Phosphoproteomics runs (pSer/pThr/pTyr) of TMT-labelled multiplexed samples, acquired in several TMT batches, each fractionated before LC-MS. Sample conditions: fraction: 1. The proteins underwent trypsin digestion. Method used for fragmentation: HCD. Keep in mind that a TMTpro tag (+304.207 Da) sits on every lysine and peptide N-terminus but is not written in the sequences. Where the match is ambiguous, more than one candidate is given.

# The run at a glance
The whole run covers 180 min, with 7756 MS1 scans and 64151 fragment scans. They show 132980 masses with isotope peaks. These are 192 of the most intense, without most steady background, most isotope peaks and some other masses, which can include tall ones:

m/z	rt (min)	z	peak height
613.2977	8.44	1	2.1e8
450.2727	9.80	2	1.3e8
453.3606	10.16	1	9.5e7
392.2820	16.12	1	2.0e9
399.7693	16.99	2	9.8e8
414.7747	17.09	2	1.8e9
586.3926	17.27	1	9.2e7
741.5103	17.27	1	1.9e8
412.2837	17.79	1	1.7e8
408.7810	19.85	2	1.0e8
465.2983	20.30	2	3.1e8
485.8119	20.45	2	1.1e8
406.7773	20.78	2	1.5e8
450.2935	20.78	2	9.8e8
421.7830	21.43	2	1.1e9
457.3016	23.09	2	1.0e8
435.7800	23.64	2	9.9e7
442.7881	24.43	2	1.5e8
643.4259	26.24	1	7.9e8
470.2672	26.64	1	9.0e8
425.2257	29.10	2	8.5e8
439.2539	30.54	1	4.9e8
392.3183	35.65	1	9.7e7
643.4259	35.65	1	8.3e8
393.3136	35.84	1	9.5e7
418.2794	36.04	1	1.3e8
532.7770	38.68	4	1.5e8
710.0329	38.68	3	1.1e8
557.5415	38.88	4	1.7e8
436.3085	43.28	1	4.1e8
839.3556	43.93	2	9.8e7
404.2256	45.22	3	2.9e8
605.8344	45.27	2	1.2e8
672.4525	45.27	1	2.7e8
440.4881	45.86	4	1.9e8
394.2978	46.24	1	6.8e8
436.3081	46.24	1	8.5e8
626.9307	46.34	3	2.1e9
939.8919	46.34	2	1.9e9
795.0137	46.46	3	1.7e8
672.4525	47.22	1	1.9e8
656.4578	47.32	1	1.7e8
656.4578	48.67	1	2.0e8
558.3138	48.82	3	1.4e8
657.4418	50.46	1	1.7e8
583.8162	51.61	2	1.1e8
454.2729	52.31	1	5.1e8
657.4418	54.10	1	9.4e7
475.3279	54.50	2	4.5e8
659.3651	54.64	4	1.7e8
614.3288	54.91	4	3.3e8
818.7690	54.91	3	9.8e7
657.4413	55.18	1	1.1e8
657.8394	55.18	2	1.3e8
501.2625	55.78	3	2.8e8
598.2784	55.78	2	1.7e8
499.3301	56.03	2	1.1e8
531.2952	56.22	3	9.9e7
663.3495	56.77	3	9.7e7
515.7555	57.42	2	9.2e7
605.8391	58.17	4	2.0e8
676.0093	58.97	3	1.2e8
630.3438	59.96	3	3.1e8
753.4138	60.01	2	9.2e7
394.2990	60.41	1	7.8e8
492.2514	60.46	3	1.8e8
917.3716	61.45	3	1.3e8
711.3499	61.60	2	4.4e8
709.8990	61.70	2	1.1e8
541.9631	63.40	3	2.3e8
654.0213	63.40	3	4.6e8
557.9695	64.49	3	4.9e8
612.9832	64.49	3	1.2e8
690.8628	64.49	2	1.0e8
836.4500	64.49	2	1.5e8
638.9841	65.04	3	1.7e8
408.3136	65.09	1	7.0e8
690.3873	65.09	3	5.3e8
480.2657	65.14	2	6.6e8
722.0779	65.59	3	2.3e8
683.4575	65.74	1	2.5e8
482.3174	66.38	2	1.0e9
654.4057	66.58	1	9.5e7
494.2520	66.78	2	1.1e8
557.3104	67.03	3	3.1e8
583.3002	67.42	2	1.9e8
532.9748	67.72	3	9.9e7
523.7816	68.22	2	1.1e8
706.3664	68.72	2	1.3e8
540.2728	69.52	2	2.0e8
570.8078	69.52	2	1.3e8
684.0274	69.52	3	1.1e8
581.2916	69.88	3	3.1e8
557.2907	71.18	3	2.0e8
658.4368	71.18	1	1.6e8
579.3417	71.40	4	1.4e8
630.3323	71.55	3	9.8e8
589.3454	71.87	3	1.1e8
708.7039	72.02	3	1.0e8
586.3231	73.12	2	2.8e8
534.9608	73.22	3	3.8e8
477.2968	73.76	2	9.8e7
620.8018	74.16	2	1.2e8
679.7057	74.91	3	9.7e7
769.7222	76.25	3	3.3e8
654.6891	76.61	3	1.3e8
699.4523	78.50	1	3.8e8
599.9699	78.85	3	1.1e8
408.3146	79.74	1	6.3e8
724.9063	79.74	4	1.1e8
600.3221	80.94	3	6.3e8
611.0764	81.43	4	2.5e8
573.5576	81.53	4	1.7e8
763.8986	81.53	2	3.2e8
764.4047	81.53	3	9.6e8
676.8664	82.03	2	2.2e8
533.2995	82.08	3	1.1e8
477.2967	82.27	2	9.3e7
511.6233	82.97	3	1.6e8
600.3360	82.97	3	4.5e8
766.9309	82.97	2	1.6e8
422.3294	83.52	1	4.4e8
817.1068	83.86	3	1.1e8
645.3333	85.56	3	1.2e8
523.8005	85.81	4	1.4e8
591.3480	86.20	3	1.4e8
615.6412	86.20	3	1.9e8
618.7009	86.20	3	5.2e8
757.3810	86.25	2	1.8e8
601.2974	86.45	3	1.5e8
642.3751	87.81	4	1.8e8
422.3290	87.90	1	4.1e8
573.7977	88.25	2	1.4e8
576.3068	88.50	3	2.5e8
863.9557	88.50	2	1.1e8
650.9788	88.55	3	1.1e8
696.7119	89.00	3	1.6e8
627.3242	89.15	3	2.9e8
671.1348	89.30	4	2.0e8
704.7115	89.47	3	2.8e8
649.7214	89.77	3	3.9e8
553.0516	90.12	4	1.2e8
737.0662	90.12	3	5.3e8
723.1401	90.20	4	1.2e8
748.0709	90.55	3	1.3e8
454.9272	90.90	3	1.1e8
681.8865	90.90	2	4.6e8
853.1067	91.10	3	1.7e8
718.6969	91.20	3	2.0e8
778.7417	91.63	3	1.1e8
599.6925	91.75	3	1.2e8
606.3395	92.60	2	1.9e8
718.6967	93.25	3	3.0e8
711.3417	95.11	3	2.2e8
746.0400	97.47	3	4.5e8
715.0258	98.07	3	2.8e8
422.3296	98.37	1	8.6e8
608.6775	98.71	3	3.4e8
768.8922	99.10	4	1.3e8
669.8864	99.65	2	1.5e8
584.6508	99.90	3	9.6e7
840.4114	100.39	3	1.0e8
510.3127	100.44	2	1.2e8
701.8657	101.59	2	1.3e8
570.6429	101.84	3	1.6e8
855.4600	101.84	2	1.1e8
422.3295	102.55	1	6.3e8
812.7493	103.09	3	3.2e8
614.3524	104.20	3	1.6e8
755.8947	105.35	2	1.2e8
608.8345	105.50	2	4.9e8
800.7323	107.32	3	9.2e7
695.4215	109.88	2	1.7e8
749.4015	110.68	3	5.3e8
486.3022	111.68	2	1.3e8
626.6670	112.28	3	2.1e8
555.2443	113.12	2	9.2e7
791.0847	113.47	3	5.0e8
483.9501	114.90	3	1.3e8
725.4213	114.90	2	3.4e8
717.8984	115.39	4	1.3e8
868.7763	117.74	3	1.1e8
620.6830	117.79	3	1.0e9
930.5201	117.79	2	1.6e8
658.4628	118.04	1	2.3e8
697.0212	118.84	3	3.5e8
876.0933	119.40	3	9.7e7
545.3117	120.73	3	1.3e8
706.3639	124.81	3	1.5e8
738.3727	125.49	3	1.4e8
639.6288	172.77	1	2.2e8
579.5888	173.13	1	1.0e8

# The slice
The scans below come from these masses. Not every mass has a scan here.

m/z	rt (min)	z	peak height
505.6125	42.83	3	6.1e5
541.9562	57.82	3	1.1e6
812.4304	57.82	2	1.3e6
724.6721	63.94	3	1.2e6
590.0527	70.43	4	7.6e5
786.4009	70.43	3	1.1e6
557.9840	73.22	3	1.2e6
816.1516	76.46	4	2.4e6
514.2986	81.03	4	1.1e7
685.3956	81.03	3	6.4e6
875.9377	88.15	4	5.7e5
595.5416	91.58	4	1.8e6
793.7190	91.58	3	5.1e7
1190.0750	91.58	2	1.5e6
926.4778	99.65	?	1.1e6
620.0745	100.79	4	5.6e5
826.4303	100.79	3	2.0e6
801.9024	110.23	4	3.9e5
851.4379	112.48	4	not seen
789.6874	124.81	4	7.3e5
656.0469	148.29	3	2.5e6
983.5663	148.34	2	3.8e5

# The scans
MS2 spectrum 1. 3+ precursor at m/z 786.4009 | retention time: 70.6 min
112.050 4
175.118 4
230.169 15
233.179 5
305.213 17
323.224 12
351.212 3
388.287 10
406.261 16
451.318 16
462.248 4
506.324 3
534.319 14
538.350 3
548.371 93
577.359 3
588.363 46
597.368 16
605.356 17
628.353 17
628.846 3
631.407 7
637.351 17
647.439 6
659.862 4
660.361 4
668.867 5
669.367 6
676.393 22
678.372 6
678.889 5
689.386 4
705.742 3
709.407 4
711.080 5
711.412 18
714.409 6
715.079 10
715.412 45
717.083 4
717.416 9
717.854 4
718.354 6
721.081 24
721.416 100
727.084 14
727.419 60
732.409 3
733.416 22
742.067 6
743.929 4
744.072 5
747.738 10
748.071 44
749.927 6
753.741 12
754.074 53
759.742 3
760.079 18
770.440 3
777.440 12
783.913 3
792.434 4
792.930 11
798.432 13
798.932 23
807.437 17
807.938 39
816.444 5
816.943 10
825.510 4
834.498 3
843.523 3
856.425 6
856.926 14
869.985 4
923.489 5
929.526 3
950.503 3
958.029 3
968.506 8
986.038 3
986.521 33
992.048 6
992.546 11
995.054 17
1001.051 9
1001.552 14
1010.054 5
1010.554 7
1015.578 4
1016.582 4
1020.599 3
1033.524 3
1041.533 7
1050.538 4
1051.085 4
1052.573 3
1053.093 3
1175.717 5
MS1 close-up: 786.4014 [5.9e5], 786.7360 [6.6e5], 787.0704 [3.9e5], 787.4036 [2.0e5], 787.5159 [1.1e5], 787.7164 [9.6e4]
Suggested sequence: TQAAGPSS(+79.97)PPRPPT(+79.97)PK [0.85]; alternatively TQAAGPS(+79.97)SPPRPPT(+79.97)PK [0.10]
Localization is not certain.
What each peak is for the first candidate: 305.213: intact tag, 351.212: internal PPR, 406.261: b1, 451.318: y1, 462.248: y5++, 506.324: a2, 534.319: b2, 548.371: y2, 577.359: a3, 588.363: y8-H3PO4++, 605.356: b3, 631.407: y3-H3PO4, 637.351: y8++, 668.867: b11-H3PO4++, 669.367: b11-H3PO4++ isotope, 676.393: b4, 717.854: b11++, 718.354: b11++ isotope, 733.416: b5, 753.741: parent-H3PO4+++, 825.510: y5-H3PO4, 856.425: b14-H3PO4++, 923.489: y5, 986.521: b8-H3PO4, 1175.717: y8-H3PO4

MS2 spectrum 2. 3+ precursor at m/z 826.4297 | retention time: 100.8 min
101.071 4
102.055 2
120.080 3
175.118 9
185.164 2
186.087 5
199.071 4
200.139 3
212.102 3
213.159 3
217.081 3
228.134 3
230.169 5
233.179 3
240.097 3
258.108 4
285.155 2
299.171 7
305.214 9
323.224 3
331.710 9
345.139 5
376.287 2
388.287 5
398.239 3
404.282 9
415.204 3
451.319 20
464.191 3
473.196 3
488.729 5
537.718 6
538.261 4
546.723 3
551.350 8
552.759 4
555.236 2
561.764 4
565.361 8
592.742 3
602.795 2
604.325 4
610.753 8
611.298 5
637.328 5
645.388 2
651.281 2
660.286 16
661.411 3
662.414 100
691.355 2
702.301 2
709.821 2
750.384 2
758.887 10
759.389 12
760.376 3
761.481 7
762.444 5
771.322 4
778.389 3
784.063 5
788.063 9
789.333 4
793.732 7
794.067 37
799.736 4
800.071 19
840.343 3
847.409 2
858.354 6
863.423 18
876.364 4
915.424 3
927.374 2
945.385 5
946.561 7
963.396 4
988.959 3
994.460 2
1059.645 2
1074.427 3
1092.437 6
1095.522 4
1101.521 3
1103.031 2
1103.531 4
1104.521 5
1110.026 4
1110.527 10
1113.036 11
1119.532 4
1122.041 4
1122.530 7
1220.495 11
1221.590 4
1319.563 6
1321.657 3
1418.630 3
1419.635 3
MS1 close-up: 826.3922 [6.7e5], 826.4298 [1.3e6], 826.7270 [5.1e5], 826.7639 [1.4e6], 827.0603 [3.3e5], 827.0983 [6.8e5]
Suggested sequence: TS(+79.97)ESSSEQVVLGQVPNK [0.80]; alternatively T(+79.97)SESSSEQVVLGQVPNK [0.20]
Localization is not certain.
What each peak is for the first candidate: 101.071: imm. Q, 102.055: imm. E, 285.155: internal GQV, 299.171: internal LGQ, 305.214: intact tag, 331.710: y3++, 345.139: internal SEQ, 398.239: internal VLGQ, 451.319: y1, 565.361: y2, 604.325: b3-H3PO4, 645.388: y3-NH3, 662.414: y3, 691.355: b4-H3PO4, 702.301: b3, 761.481: y4, 771.322: b4-H2O, 778.389: b5-H3PO4, 789.333: b4, 858.354: b5-H2O, 876.364: b5, 945.385: b6-H2O, 946.561: y6, 963.396: b6, 994.460: b7-H3PO4, 1059.645: y7, 1074.427: b7-H2O, 1092.437: b7, 1122.530: b8-H3PO4, 1220.495: b8, 1221.590: b9-H3PO4, 1319.563: b9, 1418.630: b10, 1419.635: b10 isotope

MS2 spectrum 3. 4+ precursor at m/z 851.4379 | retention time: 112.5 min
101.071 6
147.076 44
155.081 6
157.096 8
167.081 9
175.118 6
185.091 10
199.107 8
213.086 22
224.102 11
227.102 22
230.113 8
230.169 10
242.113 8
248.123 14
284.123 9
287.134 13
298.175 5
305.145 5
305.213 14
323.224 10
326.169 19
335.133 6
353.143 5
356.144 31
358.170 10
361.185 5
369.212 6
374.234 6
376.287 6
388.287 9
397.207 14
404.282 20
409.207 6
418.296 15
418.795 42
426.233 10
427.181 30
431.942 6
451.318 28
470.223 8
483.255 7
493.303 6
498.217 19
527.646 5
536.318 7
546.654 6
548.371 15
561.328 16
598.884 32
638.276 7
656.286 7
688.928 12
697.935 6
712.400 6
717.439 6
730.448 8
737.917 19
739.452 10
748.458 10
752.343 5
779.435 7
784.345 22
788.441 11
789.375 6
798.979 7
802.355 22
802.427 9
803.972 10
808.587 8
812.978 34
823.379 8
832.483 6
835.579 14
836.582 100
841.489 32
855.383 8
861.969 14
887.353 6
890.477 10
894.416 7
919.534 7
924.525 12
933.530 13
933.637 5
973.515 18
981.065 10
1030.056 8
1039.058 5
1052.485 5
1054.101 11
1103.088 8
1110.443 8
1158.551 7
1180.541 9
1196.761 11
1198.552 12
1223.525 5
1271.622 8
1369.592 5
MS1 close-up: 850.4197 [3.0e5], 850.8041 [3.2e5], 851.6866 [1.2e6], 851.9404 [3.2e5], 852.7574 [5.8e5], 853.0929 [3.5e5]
Suggested sequence: VKPPPS(+79.97)PTTEGPSLQPDLAPEEAAGTQ [0.98]
What each peak is: 101.071: imm. Q, 147.076: y1, 155.081: internal GP, 157.096: internal PS-CO, 167.081: internal PS-H2O, 185.091: internal PS, 199.107: internal PT, 213.086: internal PD, 224.102: internal GPS-H2O, 227.102: internal PE, 230.113: y2-H2O, 242.113: internal GPS, 248.123: y2, 284.123: internal EGP, 287.134: y3-H2O, 298.175: internal PSL, 305.145: y3, 305.213: intact tag, 326.169: internal PDL, 356.144: internal PEE, 358.170: y4-H2O, 376.287: a1, 397.207: internal PDLA, 404.282: b1, 418.795: b2++, 426.233: internal PSLQ, 427.181: internal APEE, 498.217: internal PEEAA, 598.884: b6-H3PO4++, 697.935: b8-H3PO4++, 737.917: b8-H2O++, 748.458: b9-H3PO4++, 784.345: y8-H2O, 788.441: b9-H2O++, 802.355: y8, 808.587: a2, 812.978: b10-H3PO4++, 836.582: b2, 841.489: b11-H3PO4++, 855.383: y9-H2O, 861.969: b10++, 890.477: b11++, 933.530: b13-H3PO4++, 933.637: b3, 973.515: b13-H2O++, 1030.056: b14-H2O++, 1039.058: b14++, 1054.101: b15-H3PO4++, 1103.088: b15++, 1180.541: y12-H2O, 1196.761: b6-H3PO4, 1198.552: y12

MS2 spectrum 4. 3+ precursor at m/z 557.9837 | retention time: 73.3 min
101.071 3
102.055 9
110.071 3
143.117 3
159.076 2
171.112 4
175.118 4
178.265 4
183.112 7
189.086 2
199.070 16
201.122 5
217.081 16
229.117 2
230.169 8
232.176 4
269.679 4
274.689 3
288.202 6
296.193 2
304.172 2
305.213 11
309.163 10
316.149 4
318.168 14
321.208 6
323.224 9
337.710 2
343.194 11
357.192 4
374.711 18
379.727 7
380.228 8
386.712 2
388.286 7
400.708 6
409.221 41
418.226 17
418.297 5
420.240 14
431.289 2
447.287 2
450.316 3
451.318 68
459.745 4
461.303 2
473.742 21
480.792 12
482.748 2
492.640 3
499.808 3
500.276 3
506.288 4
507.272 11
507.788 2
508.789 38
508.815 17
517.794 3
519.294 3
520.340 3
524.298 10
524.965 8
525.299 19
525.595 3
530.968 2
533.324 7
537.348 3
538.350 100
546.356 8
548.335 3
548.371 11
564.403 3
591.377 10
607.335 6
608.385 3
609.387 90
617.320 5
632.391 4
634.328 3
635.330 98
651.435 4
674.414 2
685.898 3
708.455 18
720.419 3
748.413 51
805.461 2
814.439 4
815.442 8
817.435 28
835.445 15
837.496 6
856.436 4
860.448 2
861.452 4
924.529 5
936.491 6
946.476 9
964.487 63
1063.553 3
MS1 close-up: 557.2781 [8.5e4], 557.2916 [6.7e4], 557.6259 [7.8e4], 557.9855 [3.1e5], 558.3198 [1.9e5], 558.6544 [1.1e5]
Suggested sequence: DSQLSEVASK [0.99]
What each peak is: 101.071: imm. Q, 102.055: imm. E, 143.117: internal VA-CO, 159.076: internal AS, 171.112: internal VA, 183.112: internal LS-H2O, 189.086: internal SE-CO, 199.070: internal SE-H2O, 201.122: internal LS, 217.081: internal SE, 229.117: internal EV, 269.679: y2++, 296.193: y3-H2O++, 305.213: intact tag, 316.149: internal SEV, 420.240: b1, 451.318: y1, 507.272: b2, 520.340: y2-H2O, 538.350: y2, 591.377: y3-H2O, 607.335: a3, 609.387: y3, 617.320: b3-H2O, 635.330: b3, 708.455: y4, 720.419: a4, 748.413: b4, 817.435: b5-H2O, 835.445: b5, 837.496: y5, 924.529: y6, 936.491: a6, 946.476: b6-H2O, 964.487: b6, 1063.553: b7

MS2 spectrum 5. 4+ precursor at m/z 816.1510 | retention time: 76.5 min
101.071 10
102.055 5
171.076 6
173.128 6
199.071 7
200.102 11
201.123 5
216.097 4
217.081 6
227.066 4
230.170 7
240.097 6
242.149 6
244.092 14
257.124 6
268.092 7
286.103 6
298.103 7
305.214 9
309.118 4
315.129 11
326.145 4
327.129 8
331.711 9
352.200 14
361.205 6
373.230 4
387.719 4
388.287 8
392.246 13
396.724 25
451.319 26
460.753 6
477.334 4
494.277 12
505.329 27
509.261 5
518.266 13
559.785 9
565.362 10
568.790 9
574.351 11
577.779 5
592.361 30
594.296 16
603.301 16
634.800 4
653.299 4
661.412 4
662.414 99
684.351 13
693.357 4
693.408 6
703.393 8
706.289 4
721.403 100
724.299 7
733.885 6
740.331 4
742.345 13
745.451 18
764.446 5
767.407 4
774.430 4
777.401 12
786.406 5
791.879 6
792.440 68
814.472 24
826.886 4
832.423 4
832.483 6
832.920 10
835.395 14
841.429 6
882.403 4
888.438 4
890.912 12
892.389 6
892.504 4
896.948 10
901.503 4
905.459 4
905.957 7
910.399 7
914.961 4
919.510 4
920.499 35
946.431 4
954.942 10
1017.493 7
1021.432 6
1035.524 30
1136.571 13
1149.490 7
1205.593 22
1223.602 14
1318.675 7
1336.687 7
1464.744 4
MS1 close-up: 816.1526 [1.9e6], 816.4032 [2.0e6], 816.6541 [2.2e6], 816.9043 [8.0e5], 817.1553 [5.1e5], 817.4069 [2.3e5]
Suggested sequence: SLSEAQDTSLQQSVSQNHSST(+79.97)PNK [0.98]
What each peak is: 101.071: imm. Q, 102.055: imm. E, 173.128: internal LS-CO, 199.071: internal SE-H2O, 200.102: internal AQ, 201.123: internal LS, 216.097: internal QS, 217.081: internal SE, 242.149: internal LQ, 244.092: internal QD, 257.124: internal QQ, 305.214: intact tag, 315.129: internal AQD, 331.711: y3++, 373.230: y4-H3PO4++, 392.246: b1, 451.319: y1, 477.334: a2, 505.329: b2, 565.362: y2, 574.351: b3-H2O, 577.779: y7++, 592.361: b3, 634.800: y8++, 662.414: y3, 693.357: y10-H3PO4++, 693.408: a4, 703.393: b4-H2O, 721.403: b4, 742.345: y10++, 745.451: y4-H3PO4, 764.446: a5, 774.430: b5-H2O, 786.406: y12-H3PO4++, 791.879: y11++, 792.440: b5, 826.886: y12-NH3++, 832.483: y5-H3PO4, 835.395: y12++, 890.912: y13-NH3++, 892.504: a6, 919.510: y6-H3PO4, 920.499: b6, 954.942: y14-NH3++, 1017.493: y6, 1035.524: b7, 1136.571: b8, 1205.593: b9-H2O, 1223.602: b9, 1318.675: b10-H2O, 1336.687: b10, 1464.744: b11

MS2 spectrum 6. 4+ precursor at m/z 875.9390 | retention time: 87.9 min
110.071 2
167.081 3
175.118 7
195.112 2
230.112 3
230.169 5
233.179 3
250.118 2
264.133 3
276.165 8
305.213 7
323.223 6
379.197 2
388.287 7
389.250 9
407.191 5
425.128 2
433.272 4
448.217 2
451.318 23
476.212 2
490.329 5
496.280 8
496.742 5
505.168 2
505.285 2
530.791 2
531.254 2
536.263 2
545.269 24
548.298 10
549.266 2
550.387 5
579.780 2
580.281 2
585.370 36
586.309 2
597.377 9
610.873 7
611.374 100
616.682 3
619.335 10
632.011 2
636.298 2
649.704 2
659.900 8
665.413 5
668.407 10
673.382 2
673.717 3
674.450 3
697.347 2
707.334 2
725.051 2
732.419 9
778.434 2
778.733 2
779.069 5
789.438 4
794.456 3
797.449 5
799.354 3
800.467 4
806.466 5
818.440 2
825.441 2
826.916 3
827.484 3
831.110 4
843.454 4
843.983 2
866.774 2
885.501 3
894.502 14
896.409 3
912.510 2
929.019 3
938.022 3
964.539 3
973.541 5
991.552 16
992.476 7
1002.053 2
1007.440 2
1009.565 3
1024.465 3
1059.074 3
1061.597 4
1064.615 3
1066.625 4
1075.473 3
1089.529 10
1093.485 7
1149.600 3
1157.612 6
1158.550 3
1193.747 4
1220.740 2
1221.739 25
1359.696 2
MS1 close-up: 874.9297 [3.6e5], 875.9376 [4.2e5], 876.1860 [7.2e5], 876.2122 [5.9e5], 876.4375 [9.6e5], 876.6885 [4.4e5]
Suggested sequence: QDAIGKPPPSSTSAGNQS(+79.97)PPET(+79.97)PVLTR [0.95]
What each peak is: 175.118: y1, 195.112: internal PP, 276.165: y2, 305.213: intact tag, 379.197: internal PPPS, 389.250: y3, 433.272: b1, 448.217: y7++, 490.329: internal GK, 496.280: y9-H3PO4++, 496.742: y8++, 505.168: internal PPET(+79.97), 536.263: y9-H2O++, 545.269: y9++, 548.298: b2, 579.780: y10-H3PO4++, 580.281: y10-H3PO4++ isotope, 585.370: y5, 611.374: b6++, 619.335: b3, 659.900: b7++, 668.407: y6-H3PO4, 674.450: internal AIGK, 732.419: b4, 789.438: b5, 797.449: y7-H3PO4, 800.467: b10++, 843.983: b11++, 885.501: b12-H2O++, 894.502: b12++, 929.019: b13-H2O++, 938.022: b13++, 964.539: b14-H2O++, 973.541: b14++, 991.552: y9-H3PO4, 992.476: y8, 1002.053: b15++, 1059.074: b16++, 1089.529: y9, 1157.612: b18-H3PO4++, 1158.550: y10-H3PO4, 1193.747: a6, 1221.739: b6

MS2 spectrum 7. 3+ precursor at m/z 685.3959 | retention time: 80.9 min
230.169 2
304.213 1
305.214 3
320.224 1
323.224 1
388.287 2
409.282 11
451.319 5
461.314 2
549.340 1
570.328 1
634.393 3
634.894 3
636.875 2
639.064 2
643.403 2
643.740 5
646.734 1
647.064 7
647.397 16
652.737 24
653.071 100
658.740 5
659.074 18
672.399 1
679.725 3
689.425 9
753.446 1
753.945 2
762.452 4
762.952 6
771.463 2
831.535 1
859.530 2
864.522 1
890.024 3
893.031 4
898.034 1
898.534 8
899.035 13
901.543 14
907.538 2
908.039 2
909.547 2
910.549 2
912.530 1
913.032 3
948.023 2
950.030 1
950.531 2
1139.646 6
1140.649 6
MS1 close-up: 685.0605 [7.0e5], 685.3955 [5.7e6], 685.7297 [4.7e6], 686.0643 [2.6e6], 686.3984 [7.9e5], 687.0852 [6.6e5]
Suggested sequence: RLDGLPNS(+79.97)PIRK [0.95]
What each peak is: 304.213: y2++, 305.214: intact tag, 409.282: y4++, 451.319: y1, 461.314: b1, 549.340: y7-H3PO4++, 570.328: b8-H3PO4++, 634.393: y9-H3PO4++, 634.894: y9-H3PO4++ isotope, 652.737: parent-H3PO4+++, 672.399: b3-NH3, 679.725: parent-NH3+++, 689.425: b3, 753.446: b11-H3PO4++, 753.945: b11-H3PO4++ isotope, 831.535: a5, 859.530: b5, 1139.646: b8-H3PO4, 1140.649: b8-H3PO4 isotope

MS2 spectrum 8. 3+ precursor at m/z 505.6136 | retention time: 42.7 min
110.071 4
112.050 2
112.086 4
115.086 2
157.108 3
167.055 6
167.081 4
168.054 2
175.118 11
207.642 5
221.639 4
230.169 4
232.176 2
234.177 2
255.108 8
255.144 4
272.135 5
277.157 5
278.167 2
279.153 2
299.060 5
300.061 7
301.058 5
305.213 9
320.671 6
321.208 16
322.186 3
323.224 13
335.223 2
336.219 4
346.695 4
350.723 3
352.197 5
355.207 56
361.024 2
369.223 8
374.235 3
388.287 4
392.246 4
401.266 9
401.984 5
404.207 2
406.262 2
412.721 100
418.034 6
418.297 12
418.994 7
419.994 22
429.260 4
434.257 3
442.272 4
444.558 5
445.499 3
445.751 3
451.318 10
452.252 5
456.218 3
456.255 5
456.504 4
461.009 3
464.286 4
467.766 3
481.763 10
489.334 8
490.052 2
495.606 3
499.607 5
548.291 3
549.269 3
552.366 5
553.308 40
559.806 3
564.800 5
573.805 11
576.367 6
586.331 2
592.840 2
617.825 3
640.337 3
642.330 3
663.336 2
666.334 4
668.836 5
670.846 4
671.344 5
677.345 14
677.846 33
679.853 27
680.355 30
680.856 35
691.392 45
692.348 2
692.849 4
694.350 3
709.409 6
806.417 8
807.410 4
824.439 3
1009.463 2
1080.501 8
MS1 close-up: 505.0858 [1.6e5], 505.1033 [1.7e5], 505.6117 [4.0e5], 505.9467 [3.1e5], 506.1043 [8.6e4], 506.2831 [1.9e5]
Suggested sequence: LASDDRPSPPR [0.99]
What each peak is: 112.086: imm. R-NH3, 157.108: y1-H2O, 175.118: y1, 255.144: y2-NH3, 272.135: internal DR, 277.157: y5++, 305.213: intact tag, 346.695: y6-NH3++, 352.197: y3-NH3, 355.207: y6++, 369.223: y3, 404.207: y7-NH3++, 412.721: y7++, 418.297: b1, 456.218: internal DRPS, 456.255: y4, 481.763: b6++, 489.334: b2, 499.607: parent-H2O+++, 549.269: y10++, 553.308: y5, 564.800: b8-H2O++, 573.805: b8++, 576.367: b3, 691.392: b4, 709.409: y6, 806.417: b5, 807.410: y7-NH3, 824.439: y7, 1009.463: y9-NH3, 1080.501: y10-NH3

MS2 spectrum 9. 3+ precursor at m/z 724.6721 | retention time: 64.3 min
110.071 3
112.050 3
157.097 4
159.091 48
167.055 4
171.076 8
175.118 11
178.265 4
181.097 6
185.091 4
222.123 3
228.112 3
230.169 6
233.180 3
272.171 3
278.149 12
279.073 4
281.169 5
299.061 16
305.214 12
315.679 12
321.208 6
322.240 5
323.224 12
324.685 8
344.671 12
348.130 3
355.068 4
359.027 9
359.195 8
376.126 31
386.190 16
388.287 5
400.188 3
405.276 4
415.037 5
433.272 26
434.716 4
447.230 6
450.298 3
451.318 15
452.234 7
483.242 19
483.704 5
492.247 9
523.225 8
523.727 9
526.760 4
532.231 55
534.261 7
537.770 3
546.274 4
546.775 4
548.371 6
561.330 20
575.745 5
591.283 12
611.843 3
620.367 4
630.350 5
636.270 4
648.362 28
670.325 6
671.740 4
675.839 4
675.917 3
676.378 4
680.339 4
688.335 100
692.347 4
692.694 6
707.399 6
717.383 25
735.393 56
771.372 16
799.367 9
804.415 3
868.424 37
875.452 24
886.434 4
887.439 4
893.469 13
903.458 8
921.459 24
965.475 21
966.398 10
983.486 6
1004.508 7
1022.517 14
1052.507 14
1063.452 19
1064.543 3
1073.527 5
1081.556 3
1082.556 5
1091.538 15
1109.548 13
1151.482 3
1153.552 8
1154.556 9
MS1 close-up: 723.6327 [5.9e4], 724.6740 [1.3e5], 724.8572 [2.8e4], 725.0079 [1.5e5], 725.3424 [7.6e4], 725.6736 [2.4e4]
Suggested sequence: QQSSWTSPPT(+79.97)PGSSGQR [0.99]
What each peak is: 157.097: internal SP-CO, 159.091: imm. W, 175.118: y1, 185.091: internal SP, 279.073: internal PT(+79.97), 305.214: intact tag, 344.671: y7++, 376.126: internal PPT(+79.97), 386.190: y8-H3PO4++, 405.276: a1, 433.272: b1, 434.716: y9-H3PO4++, 447.230: y4, 483.242: y10-H3PO4++, 483.704: y9++, 523.225: y10-H2O++, 523.727: y10-H2O++ isotope, 526.760: y11-H3PO4++, 532.231: y10++, 534.261: y5, 561.330: b2, 575.745: y11++, 591.283: y6, 620.367: a3, 630.350: b3-H2O, 648.362: b3, 670.325: y7-H2O, 688.335: y7, 707.399: a4, 717.383: b4-H2O, 735.393: b4, 771.372: y8-H3PO4, 868.424: y9-H3PO4, 903.458: b5-H2O, 965.475: y10-H3PO4, 966.398: y9, 1004.508: b6-H2O, 1022.517: b6, 1052.507: y11-H3PO4, 1063.452: y10, 1081.556: a7, 1082.556: a7 isotope, 1091.538: b7-H2O, 1109.548: b7, 1153.552: y12-H3PO4, 1154.556: y12-H3PO4 isotope

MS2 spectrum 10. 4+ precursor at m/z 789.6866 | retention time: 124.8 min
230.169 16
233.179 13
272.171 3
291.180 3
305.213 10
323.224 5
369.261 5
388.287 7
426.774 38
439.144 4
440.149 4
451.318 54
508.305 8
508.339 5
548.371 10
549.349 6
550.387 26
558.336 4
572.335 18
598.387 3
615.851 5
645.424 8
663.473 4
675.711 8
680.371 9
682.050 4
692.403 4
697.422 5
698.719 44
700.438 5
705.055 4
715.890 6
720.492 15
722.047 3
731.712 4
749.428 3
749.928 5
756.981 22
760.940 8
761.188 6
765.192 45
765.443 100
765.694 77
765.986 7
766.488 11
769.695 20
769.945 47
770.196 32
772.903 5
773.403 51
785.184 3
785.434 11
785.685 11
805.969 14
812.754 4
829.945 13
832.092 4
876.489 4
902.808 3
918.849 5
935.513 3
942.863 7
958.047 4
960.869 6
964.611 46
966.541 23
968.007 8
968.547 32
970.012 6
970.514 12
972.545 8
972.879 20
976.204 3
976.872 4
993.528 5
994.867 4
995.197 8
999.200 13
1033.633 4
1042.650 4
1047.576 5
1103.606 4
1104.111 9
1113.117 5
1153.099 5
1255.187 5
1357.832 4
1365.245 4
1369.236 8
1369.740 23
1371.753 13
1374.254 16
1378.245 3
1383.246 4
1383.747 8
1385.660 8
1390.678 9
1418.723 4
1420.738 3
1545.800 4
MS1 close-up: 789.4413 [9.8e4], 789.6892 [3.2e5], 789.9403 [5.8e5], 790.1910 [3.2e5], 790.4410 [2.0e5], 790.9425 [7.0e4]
Suggested sequence: KDYQSEADLPIRS(+79.97)PFGIVK [0.95]
What each peak is: 305.213: intact tag, 369.261: b1++, 426.774: b2++, 451.318: y1, 508.305: b3++, 550.387: y2, 572.335: b4++, 615.851: b5++, 663.473: y3, 675.711: b12+++, 680.371: b6++, 700.438: y10-H3PO4++, 715.890: b7++, 720.492: y4, 749.428: y10++, 749.928: y10++ isotope, 756.981: y11-H3PO4++, 765.192: parent-H3PO4++++, 765.443: parent-H3PO4++++ isotope, 765.694: parent-H3PO4++++ 2nd isotope, 773.403: b8++, 785.184: parent-H2O++++, 785.434: parent-NH3++++, 785.685: parent-NH3++++ isotope, 805.969: y11++, 812.754: b15+++, 829.945: b9++, 958.047: y15-H3PO4++, 964.611: y6, 1033.633: y7-H3PO4, 1047.576: b13-H3PO4++, 1103.606: y17-H3PO4++, 1104.111: y17-H3PO4++ isotope, 1545.800: b8

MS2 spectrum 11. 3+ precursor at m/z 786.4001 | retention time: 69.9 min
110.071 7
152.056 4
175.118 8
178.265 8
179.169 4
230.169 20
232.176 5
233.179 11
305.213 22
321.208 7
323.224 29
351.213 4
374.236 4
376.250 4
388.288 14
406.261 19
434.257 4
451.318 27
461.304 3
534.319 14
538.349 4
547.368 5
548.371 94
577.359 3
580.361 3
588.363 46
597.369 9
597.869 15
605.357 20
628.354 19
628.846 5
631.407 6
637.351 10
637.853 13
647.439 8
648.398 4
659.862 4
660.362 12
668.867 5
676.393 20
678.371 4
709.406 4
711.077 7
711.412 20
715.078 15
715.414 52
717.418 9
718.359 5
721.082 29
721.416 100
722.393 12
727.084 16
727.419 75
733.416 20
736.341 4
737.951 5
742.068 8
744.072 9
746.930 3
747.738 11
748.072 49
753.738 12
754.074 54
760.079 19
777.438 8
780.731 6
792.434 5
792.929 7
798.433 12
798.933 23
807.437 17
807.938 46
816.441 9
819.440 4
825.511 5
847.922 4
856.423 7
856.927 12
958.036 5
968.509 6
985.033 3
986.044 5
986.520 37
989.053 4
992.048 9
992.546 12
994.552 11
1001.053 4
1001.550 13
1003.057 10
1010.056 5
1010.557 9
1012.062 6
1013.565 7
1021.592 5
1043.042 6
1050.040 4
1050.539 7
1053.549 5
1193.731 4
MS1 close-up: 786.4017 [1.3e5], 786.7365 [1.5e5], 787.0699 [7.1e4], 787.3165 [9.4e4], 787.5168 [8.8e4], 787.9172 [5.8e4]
Same precursor as scan 1. Recurring here: scan 1's b1, b2, b3, b4, b5, y1, y2 and y8++.
Suggested sequence: TQAAGPSS(+79.97)PPRPPT(+79.97)PK [0.85]; alternatively TQAAGPS(+79.97)SPPRPPT(+79.97)PK [0.10]
Localization is not certain.
What each peak is for the first candidate: 305.213: intact tag, 351.213: internal PPR, 406.261: b1, 451.318: y1, 534.319: b2, 548.371: y2, 577.359: a3, 588.363: y8-H3PO4++, 605.357: b3, 631.407: y3-H3PO4, 637.351: y8++, 637.853: y8++ isotope, 648.398: a4, 668.867: b11-H3PO4++, 676.393: b4, 733.416: b5, 753.738: parent-H3PO4+++, 780.731: parent-NH3+++, 825.511: y5-H3PO4, 856.423: b14-H3PO4++, 856.927: b14-H3PO4++ isotope, 986.520: b8-H3PO4

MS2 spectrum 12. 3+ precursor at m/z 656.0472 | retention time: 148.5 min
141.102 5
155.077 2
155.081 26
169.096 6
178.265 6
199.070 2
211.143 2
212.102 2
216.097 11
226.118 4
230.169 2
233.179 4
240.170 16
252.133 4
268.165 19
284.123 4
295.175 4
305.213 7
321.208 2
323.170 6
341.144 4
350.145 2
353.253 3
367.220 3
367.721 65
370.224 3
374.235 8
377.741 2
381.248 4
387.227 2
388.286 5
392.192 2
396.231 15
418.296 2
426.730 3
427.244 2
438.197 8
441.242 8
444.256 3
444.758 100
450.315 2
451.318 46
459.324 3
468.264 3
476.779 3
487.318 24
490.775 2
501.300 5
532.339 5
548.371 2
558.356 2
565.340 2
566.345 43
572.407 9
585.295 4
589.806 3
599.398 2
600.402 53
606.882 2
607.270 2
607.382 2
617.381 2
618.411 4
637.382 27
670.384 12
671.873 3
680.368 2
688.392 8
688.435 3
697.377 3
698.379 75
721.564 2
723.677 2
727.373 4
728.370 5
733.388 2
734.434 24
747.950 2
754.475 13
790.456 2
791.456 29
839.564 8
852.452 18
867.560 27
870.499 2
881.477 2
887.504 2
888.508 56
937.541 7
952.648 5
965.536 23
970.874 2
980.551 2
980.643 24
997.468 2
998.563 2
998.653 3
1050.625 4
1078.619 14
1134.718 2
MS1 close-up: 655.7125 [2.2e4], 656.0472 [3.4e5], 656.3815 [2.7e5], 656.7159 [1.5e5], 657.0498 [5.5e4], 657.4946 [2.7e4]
Suggested sequence: S(+79.97)LLPGLLPGPADK [0.98]
What each peak is: 141.102: internal PA-CO, 155.081: internal PG, 169.096: internal PA, 211.143: internal LP, 226.118: internal GPA, 252.133: internal PGP, 268.165: internal LPG, 284.123: internal PAD, 305.213: intact tag, 323.170: internal PGPA, 341.144: internal GPAD, 367.721: y4++, 381.248: internal LLPG, 387.227: y5-H2O++, 396.231: y5++, 438.197: internal PGPAD, 444.758: y6++, 451.318: y1, 487.318: b2-H3PO4, 501.300: y7++, 566.345: y2, 585.295: b2, 600.402: b3-H3PO4, 637.382: y3, 670.384: a3, 680.368: b3-H2O, 698.379: b3, 734.434: y4, 754.475: b5-H3PO4, 791.456: y5, 852.452: b5, 867.560: b6-H3PO4, 870.499: y6-H2O, 888.508: y6, 937.541: a6, 965.536: b6, 980.643: b7-H3PO4, 1050.625: a7, 1078.619: b7, 1134.718: b9-H3PO4

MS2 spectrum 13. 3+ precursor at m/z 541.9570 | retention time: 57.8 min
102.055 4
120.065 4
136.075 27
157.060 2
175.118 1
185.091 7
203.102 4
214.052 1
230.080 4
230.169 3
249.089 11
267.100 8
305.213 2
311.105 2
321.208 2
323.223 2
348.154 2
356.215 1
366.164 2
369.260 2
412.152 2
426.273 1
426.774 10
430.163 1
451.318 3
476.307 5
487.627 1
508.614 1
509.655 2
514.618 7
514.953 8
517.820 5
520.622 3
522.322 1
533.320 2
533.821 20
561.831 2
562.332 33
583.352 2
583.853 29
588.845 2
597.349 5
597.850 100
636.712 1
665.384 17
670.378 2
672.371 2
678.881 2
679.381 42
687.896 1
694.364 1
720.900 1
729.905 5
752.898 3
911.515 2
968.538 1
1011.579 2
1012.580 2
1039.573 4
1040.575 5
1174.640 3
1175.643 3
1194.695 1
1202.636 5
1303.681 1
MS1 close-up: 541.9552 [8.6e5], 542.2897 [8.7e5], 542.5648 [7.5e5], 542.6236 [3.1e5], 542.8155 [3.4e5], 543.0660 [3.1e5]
Suggested sequence: KDVDGAYM(+15.99)T [0.99]
What each peak is: 102.055: y1-H2O, 120.065: y1, 136.075: imm. Y, 203.102: y2-CH4SO, 249.089: y2-H2O, 267.100: y2, 305.213: intact tag, 311.105: internal YM(+15.99), 366.164: y3-CH4SO, 369.260: b1++, 412.152: y3-H2O, 426.774: b2++, 430.163: y3, 476.307: b3++, 520.622: parent-CH4SO+++, 533.821: b4++, 562.332: b5++, 588.845: b6-H2O++, 597.850: b6++, 670.378: b7-H2O++, 679.381: b7++, 752.898: b8++, 1194.695: b6

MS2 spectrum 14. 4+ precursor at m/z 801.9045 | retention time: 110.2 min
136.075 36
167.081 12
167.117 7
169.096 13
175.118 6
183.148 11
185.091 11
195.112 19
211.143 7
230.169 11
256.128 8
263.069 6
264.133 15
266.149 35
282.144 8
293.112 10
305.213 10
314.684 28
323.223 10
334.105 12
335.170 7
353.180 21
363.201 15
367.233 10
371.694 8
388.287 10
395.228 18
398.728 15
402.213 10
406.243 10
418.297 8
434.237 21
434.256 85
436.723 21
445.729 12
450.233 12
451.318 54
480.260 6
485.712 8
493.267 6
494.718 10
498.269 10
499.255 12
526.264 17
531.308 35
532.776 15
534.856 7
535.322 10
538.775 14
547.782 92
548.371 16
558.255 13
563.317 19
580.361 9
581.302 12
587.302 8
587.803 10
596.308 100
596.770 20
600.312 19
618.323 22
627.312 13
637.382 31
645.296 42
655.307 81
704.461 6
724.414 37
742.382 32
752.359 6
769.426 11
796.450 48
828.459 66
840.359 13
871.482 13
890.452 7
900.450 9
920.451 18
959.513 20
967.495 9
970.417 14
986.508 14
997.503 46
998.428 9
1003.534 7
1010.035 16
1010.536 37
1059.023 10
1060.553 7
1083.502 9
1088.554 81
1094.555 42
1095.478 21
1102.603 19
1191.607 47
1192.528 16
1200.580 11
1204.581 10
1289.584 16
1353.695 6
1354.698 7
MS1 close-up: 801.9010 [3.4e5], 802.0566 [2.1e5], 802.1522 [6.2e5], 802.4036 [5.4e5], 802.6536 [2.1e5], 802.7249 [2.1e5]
Suggested sequence: EPPPAYEPPAPAPSPLPPPSAPSVQSS(+79.97)R [0.40]; alternatively EPPPAYEPPAPAPSPLPPPSAPS(+79.97)VQSSR [0.30]; alternatively EPPPAYEPPAPAPSPLPPPSAPSVQS(+79.97)SR [0.20]; alternatively anything else [0.10]
Localization is not certain.
What each peak is for the first candidate: 136.075: imm. Y, 167.081: internal PS-H2O, 167.117: internal PP-CO, 169.096: internal PA, 175.118: y1, 183.148: internal PL-CO, 185.091: internal PS, 195.112: internal PP, 211.143: internal PL, 256.128: internal APS, 264.133: internal PSP-H2O, 266.149: internal PPA, 282.144: internal PSP, 293.112: internal YE, 305.213: intact tag, 353.180: internal PAPS, 363.201: internal PPPA, 371.694: y7-H3PO4++, 395.228: internal PSPL, 434.237: internal PPAPA, 434.256: b1, 450.233: internal PAPSP, 499.255: y10-H3PO4++, 526.264: internal PPPAY, 531.308: b2, 547.782: y11-H3PO4++, 558.255: internal PPAYE, 563.317: internal PAPSPL, 596.308: y12-H3PO4++, 596.770: y11++, 645.296: y12++, 655.307: internal PPPAYE, 742.382: y7-H3PO4, 796.450: b5, 840.359: y7, 900.450: y9-H3PO4, 959.513: b6, 997.503: y10-H3PO4, 998.428: y9, 1010.035: y21-H3PO4++, 1010.536: y21-H3PO4++ isotope, 1059.023: y21++, 1060.553: a7, 1088.554: b7, 1094.555: y11-H3PO4, 1095.478: y10, 1191.607: y12-H3PO4, 1192.528: y11, 1289.584: y12, 1353.695: b10, 1354.698: b10 isotope

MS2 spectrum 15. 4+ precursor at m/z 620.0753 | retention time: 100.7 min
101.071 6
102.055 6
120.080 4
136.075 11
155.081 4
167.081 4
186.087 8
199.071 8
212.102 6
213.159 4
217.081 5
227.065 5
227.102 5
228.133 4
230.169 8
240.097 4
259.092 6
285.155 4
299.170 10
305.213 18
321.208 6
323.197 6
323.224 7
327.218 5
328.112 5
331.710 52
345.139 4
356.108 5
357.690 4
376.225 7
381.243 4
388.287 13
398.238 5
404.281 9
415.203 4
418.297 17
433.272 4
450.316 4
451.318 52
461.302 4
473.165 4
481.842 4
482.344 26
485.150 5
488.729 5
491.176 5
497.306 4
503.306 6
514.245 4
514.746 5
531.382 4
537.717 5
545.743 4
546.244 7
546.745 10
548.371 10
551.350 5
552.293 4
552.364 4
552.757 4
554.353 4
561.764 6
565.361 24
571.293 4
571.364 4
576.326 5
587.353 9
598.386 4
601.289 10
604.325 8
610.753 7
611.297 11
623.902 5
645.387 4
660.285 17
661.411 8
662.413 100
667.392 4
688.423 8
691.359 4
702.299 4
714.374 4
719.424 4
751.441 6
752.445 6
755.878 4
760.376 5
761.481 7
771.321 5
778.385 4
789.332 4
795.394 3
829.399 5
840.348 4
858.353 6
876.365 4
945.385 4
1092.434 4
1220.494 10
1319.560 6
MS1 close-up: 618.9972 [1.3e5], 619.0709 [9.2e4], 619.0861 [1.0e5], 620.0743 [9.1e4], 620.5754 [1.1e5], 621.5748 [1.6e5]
Suggested sequence: TS(+79.97)ESSSEQVVLGQVPNK [0.80]; alternatively T(+79.97)SESSSEQVVLGQVPNK [0.15]
Localization is not certain.
What each peak is for the first candidate: 101.071: imm. Q, 102.055: imm. E, 285.155: internal GQV, 299.170: internal LGQ, 305.213: intact tag, 323.197: y3-NH3++, 331.710: y3++, 345.139: internal SEQ, 381.243: y4++, 398.238: internal VLGQ, 451.318: y1, 565.361: y2, 604.325: b3-H3PO4, 645.387: y3-NH3, 662.413: y3, 691.359: b4-H3PO4, 702.299: b3, 761.481: y4, 771.321: b4-H2O, 778.385: b5-H3PO4, 789.332: b4, 858.353: b5-H2O, 876.365: b5, 945.385: b6-H2O, 1092.434: b7, 1220.494: b8, 1319.560: b9

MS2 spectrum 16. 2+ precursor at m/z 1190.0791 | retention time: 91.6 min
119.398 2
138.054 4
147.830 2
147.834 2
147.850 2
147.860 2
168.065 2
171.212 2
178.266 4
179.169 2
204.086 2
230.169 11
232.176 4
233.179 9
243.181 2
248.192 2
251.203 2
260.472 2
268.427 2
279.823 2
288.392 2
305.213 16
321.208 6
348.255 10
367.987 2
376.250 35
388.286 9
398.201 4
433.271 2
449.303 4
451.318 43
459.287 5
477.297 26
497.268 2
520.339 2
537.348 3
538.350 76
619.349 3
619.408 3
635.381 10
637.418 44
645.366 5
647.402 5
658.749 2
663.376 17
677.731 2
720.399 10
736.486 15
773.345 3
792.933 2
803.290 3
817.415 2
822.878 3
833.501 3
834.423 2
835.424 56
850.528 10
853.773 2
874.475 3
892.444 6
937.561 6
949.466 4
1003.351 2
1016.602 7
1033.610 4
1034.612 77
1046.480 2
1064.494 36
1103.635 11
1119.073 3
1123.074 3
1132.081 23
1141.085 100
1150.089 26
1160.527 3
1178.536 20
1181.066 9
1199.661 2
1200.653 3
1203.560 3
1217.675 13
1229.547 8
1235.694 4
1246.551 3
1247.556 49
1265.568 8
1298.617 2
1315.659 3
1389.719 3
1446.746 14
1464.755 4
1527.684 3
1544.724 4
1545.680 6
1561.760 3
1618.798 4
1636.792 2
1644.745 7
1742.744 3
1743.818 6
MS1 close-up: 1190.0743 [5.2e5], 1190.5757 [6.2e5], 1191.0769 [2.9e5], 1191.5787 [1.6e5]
Suggested sequence: ATWGDGGDNS(+79.97)PSNVVSK [0.99]
What each peak is: 305.213: intact tag, 348.255: a1, 376.250: b1, 398.201: internal PSNV, 449.303: a2, 451.318: y1, 459.287: b2-H2O, 477.297: b2, 497.268: internal PSNVV, 520.339: y2-H2O, 538.350: y2, 619.408: y3-H2O, 635.381: a3, 637.418: y3, 645.366: b3-H2O, 663.376: b3, 720.399: b4, 736.486: y4, 817.415: b5-H2O, 833.501: y5-NH3, 835.424: b5, 850.528: y5, 892.444: b6, 937.561: y6, 949.466: b7, 1016.602: y7-H2O, 1034.612: y7, 1046.480: b8-H2O, 1064.494: b8, 1103.635: y8-H3PO4, 1141.085: parent-H3PO4++, 1160.527: b9-H2O, 1178.536: b9, 1181.066: parent-H2O++, 1217.675: y9-H3PO4, 1247.556: b10-H3PO4, 1298.617: y9-NH3, 1315.659: y9, 1389.719: y11-H3PO4, 1446.746: y12-H3PO4, 1527.684: y12-NH3, 1544.724: y12, 1545.680: b13-H3PO4, 1561.760: y13-H3PO4, 1618.798: y14-H3PO4, 1644.745: b14-H3PO4, 1743.818: b15-H3PO4

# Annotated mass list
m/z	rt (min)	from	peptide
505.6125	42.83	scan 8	LASDDRPSPPR
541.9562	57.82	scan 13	KDVDGAYM(+15.99)T
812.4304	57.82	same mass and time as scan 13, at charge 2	KDVDGAYM(+15.99)T
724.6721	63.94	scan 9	QQSSWTSPPT(+79.97)PGSSGQR
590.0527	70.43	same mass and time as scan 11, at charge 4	TQAAGPSS(+79.97)PPRPPT(+79.97)PK (site uncertain)
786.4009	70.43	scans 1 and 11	TQAAGPSS(+79.97)PPRPPT(+79.97)PK (site uncertain)
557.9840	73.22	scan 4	DSQLSEVASK
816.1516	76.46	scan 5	SLSEAQDTSLQQSVSQNHSST(+79.97)PNK
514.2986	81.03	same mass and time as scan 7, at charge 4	RLDGLPNS(+79.97)PIRK
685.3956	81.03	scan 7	RLDGLPNS(+79.97)PIRK
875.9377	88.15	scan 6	QDAIGKPPPSSTSAGNQS(+79.97)PPET(+79.97)PVLTR
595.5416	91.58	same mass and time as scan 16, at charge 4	ATWGDGGDNS(+79.97)PSNVVSK
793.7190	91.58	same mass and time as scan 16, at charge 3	ATWGDGGDNS(+79.97)PSNVVSK
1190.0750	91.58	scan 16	ATWGDGGDNS(+79.97)PSNVVSK
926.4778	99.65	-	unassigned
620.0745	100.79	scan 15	TS(+79.97)ESSSEQVVLGQVPNK (site uncertain)
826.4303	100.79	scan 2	TS(+79.97)ESSSEQVVLGQVPNK (site uncertain)
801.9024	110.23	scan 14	EPPPAYEPPAPAPSPLPPPSAPSVQSS(+79.97)R (site uncertain)
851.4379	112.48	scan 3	VKPPPS(+79.97)PTTEGPSLQPDLAPEEAAGTQ
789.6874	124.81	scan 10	KDYQSEADLPIRS(+79.97)PFGIVK
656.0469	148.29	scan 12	S(+79.97)LLPGLLPGPADK
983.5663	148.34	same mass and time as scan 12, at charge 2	S(+79.97)LLPGLLPGPADK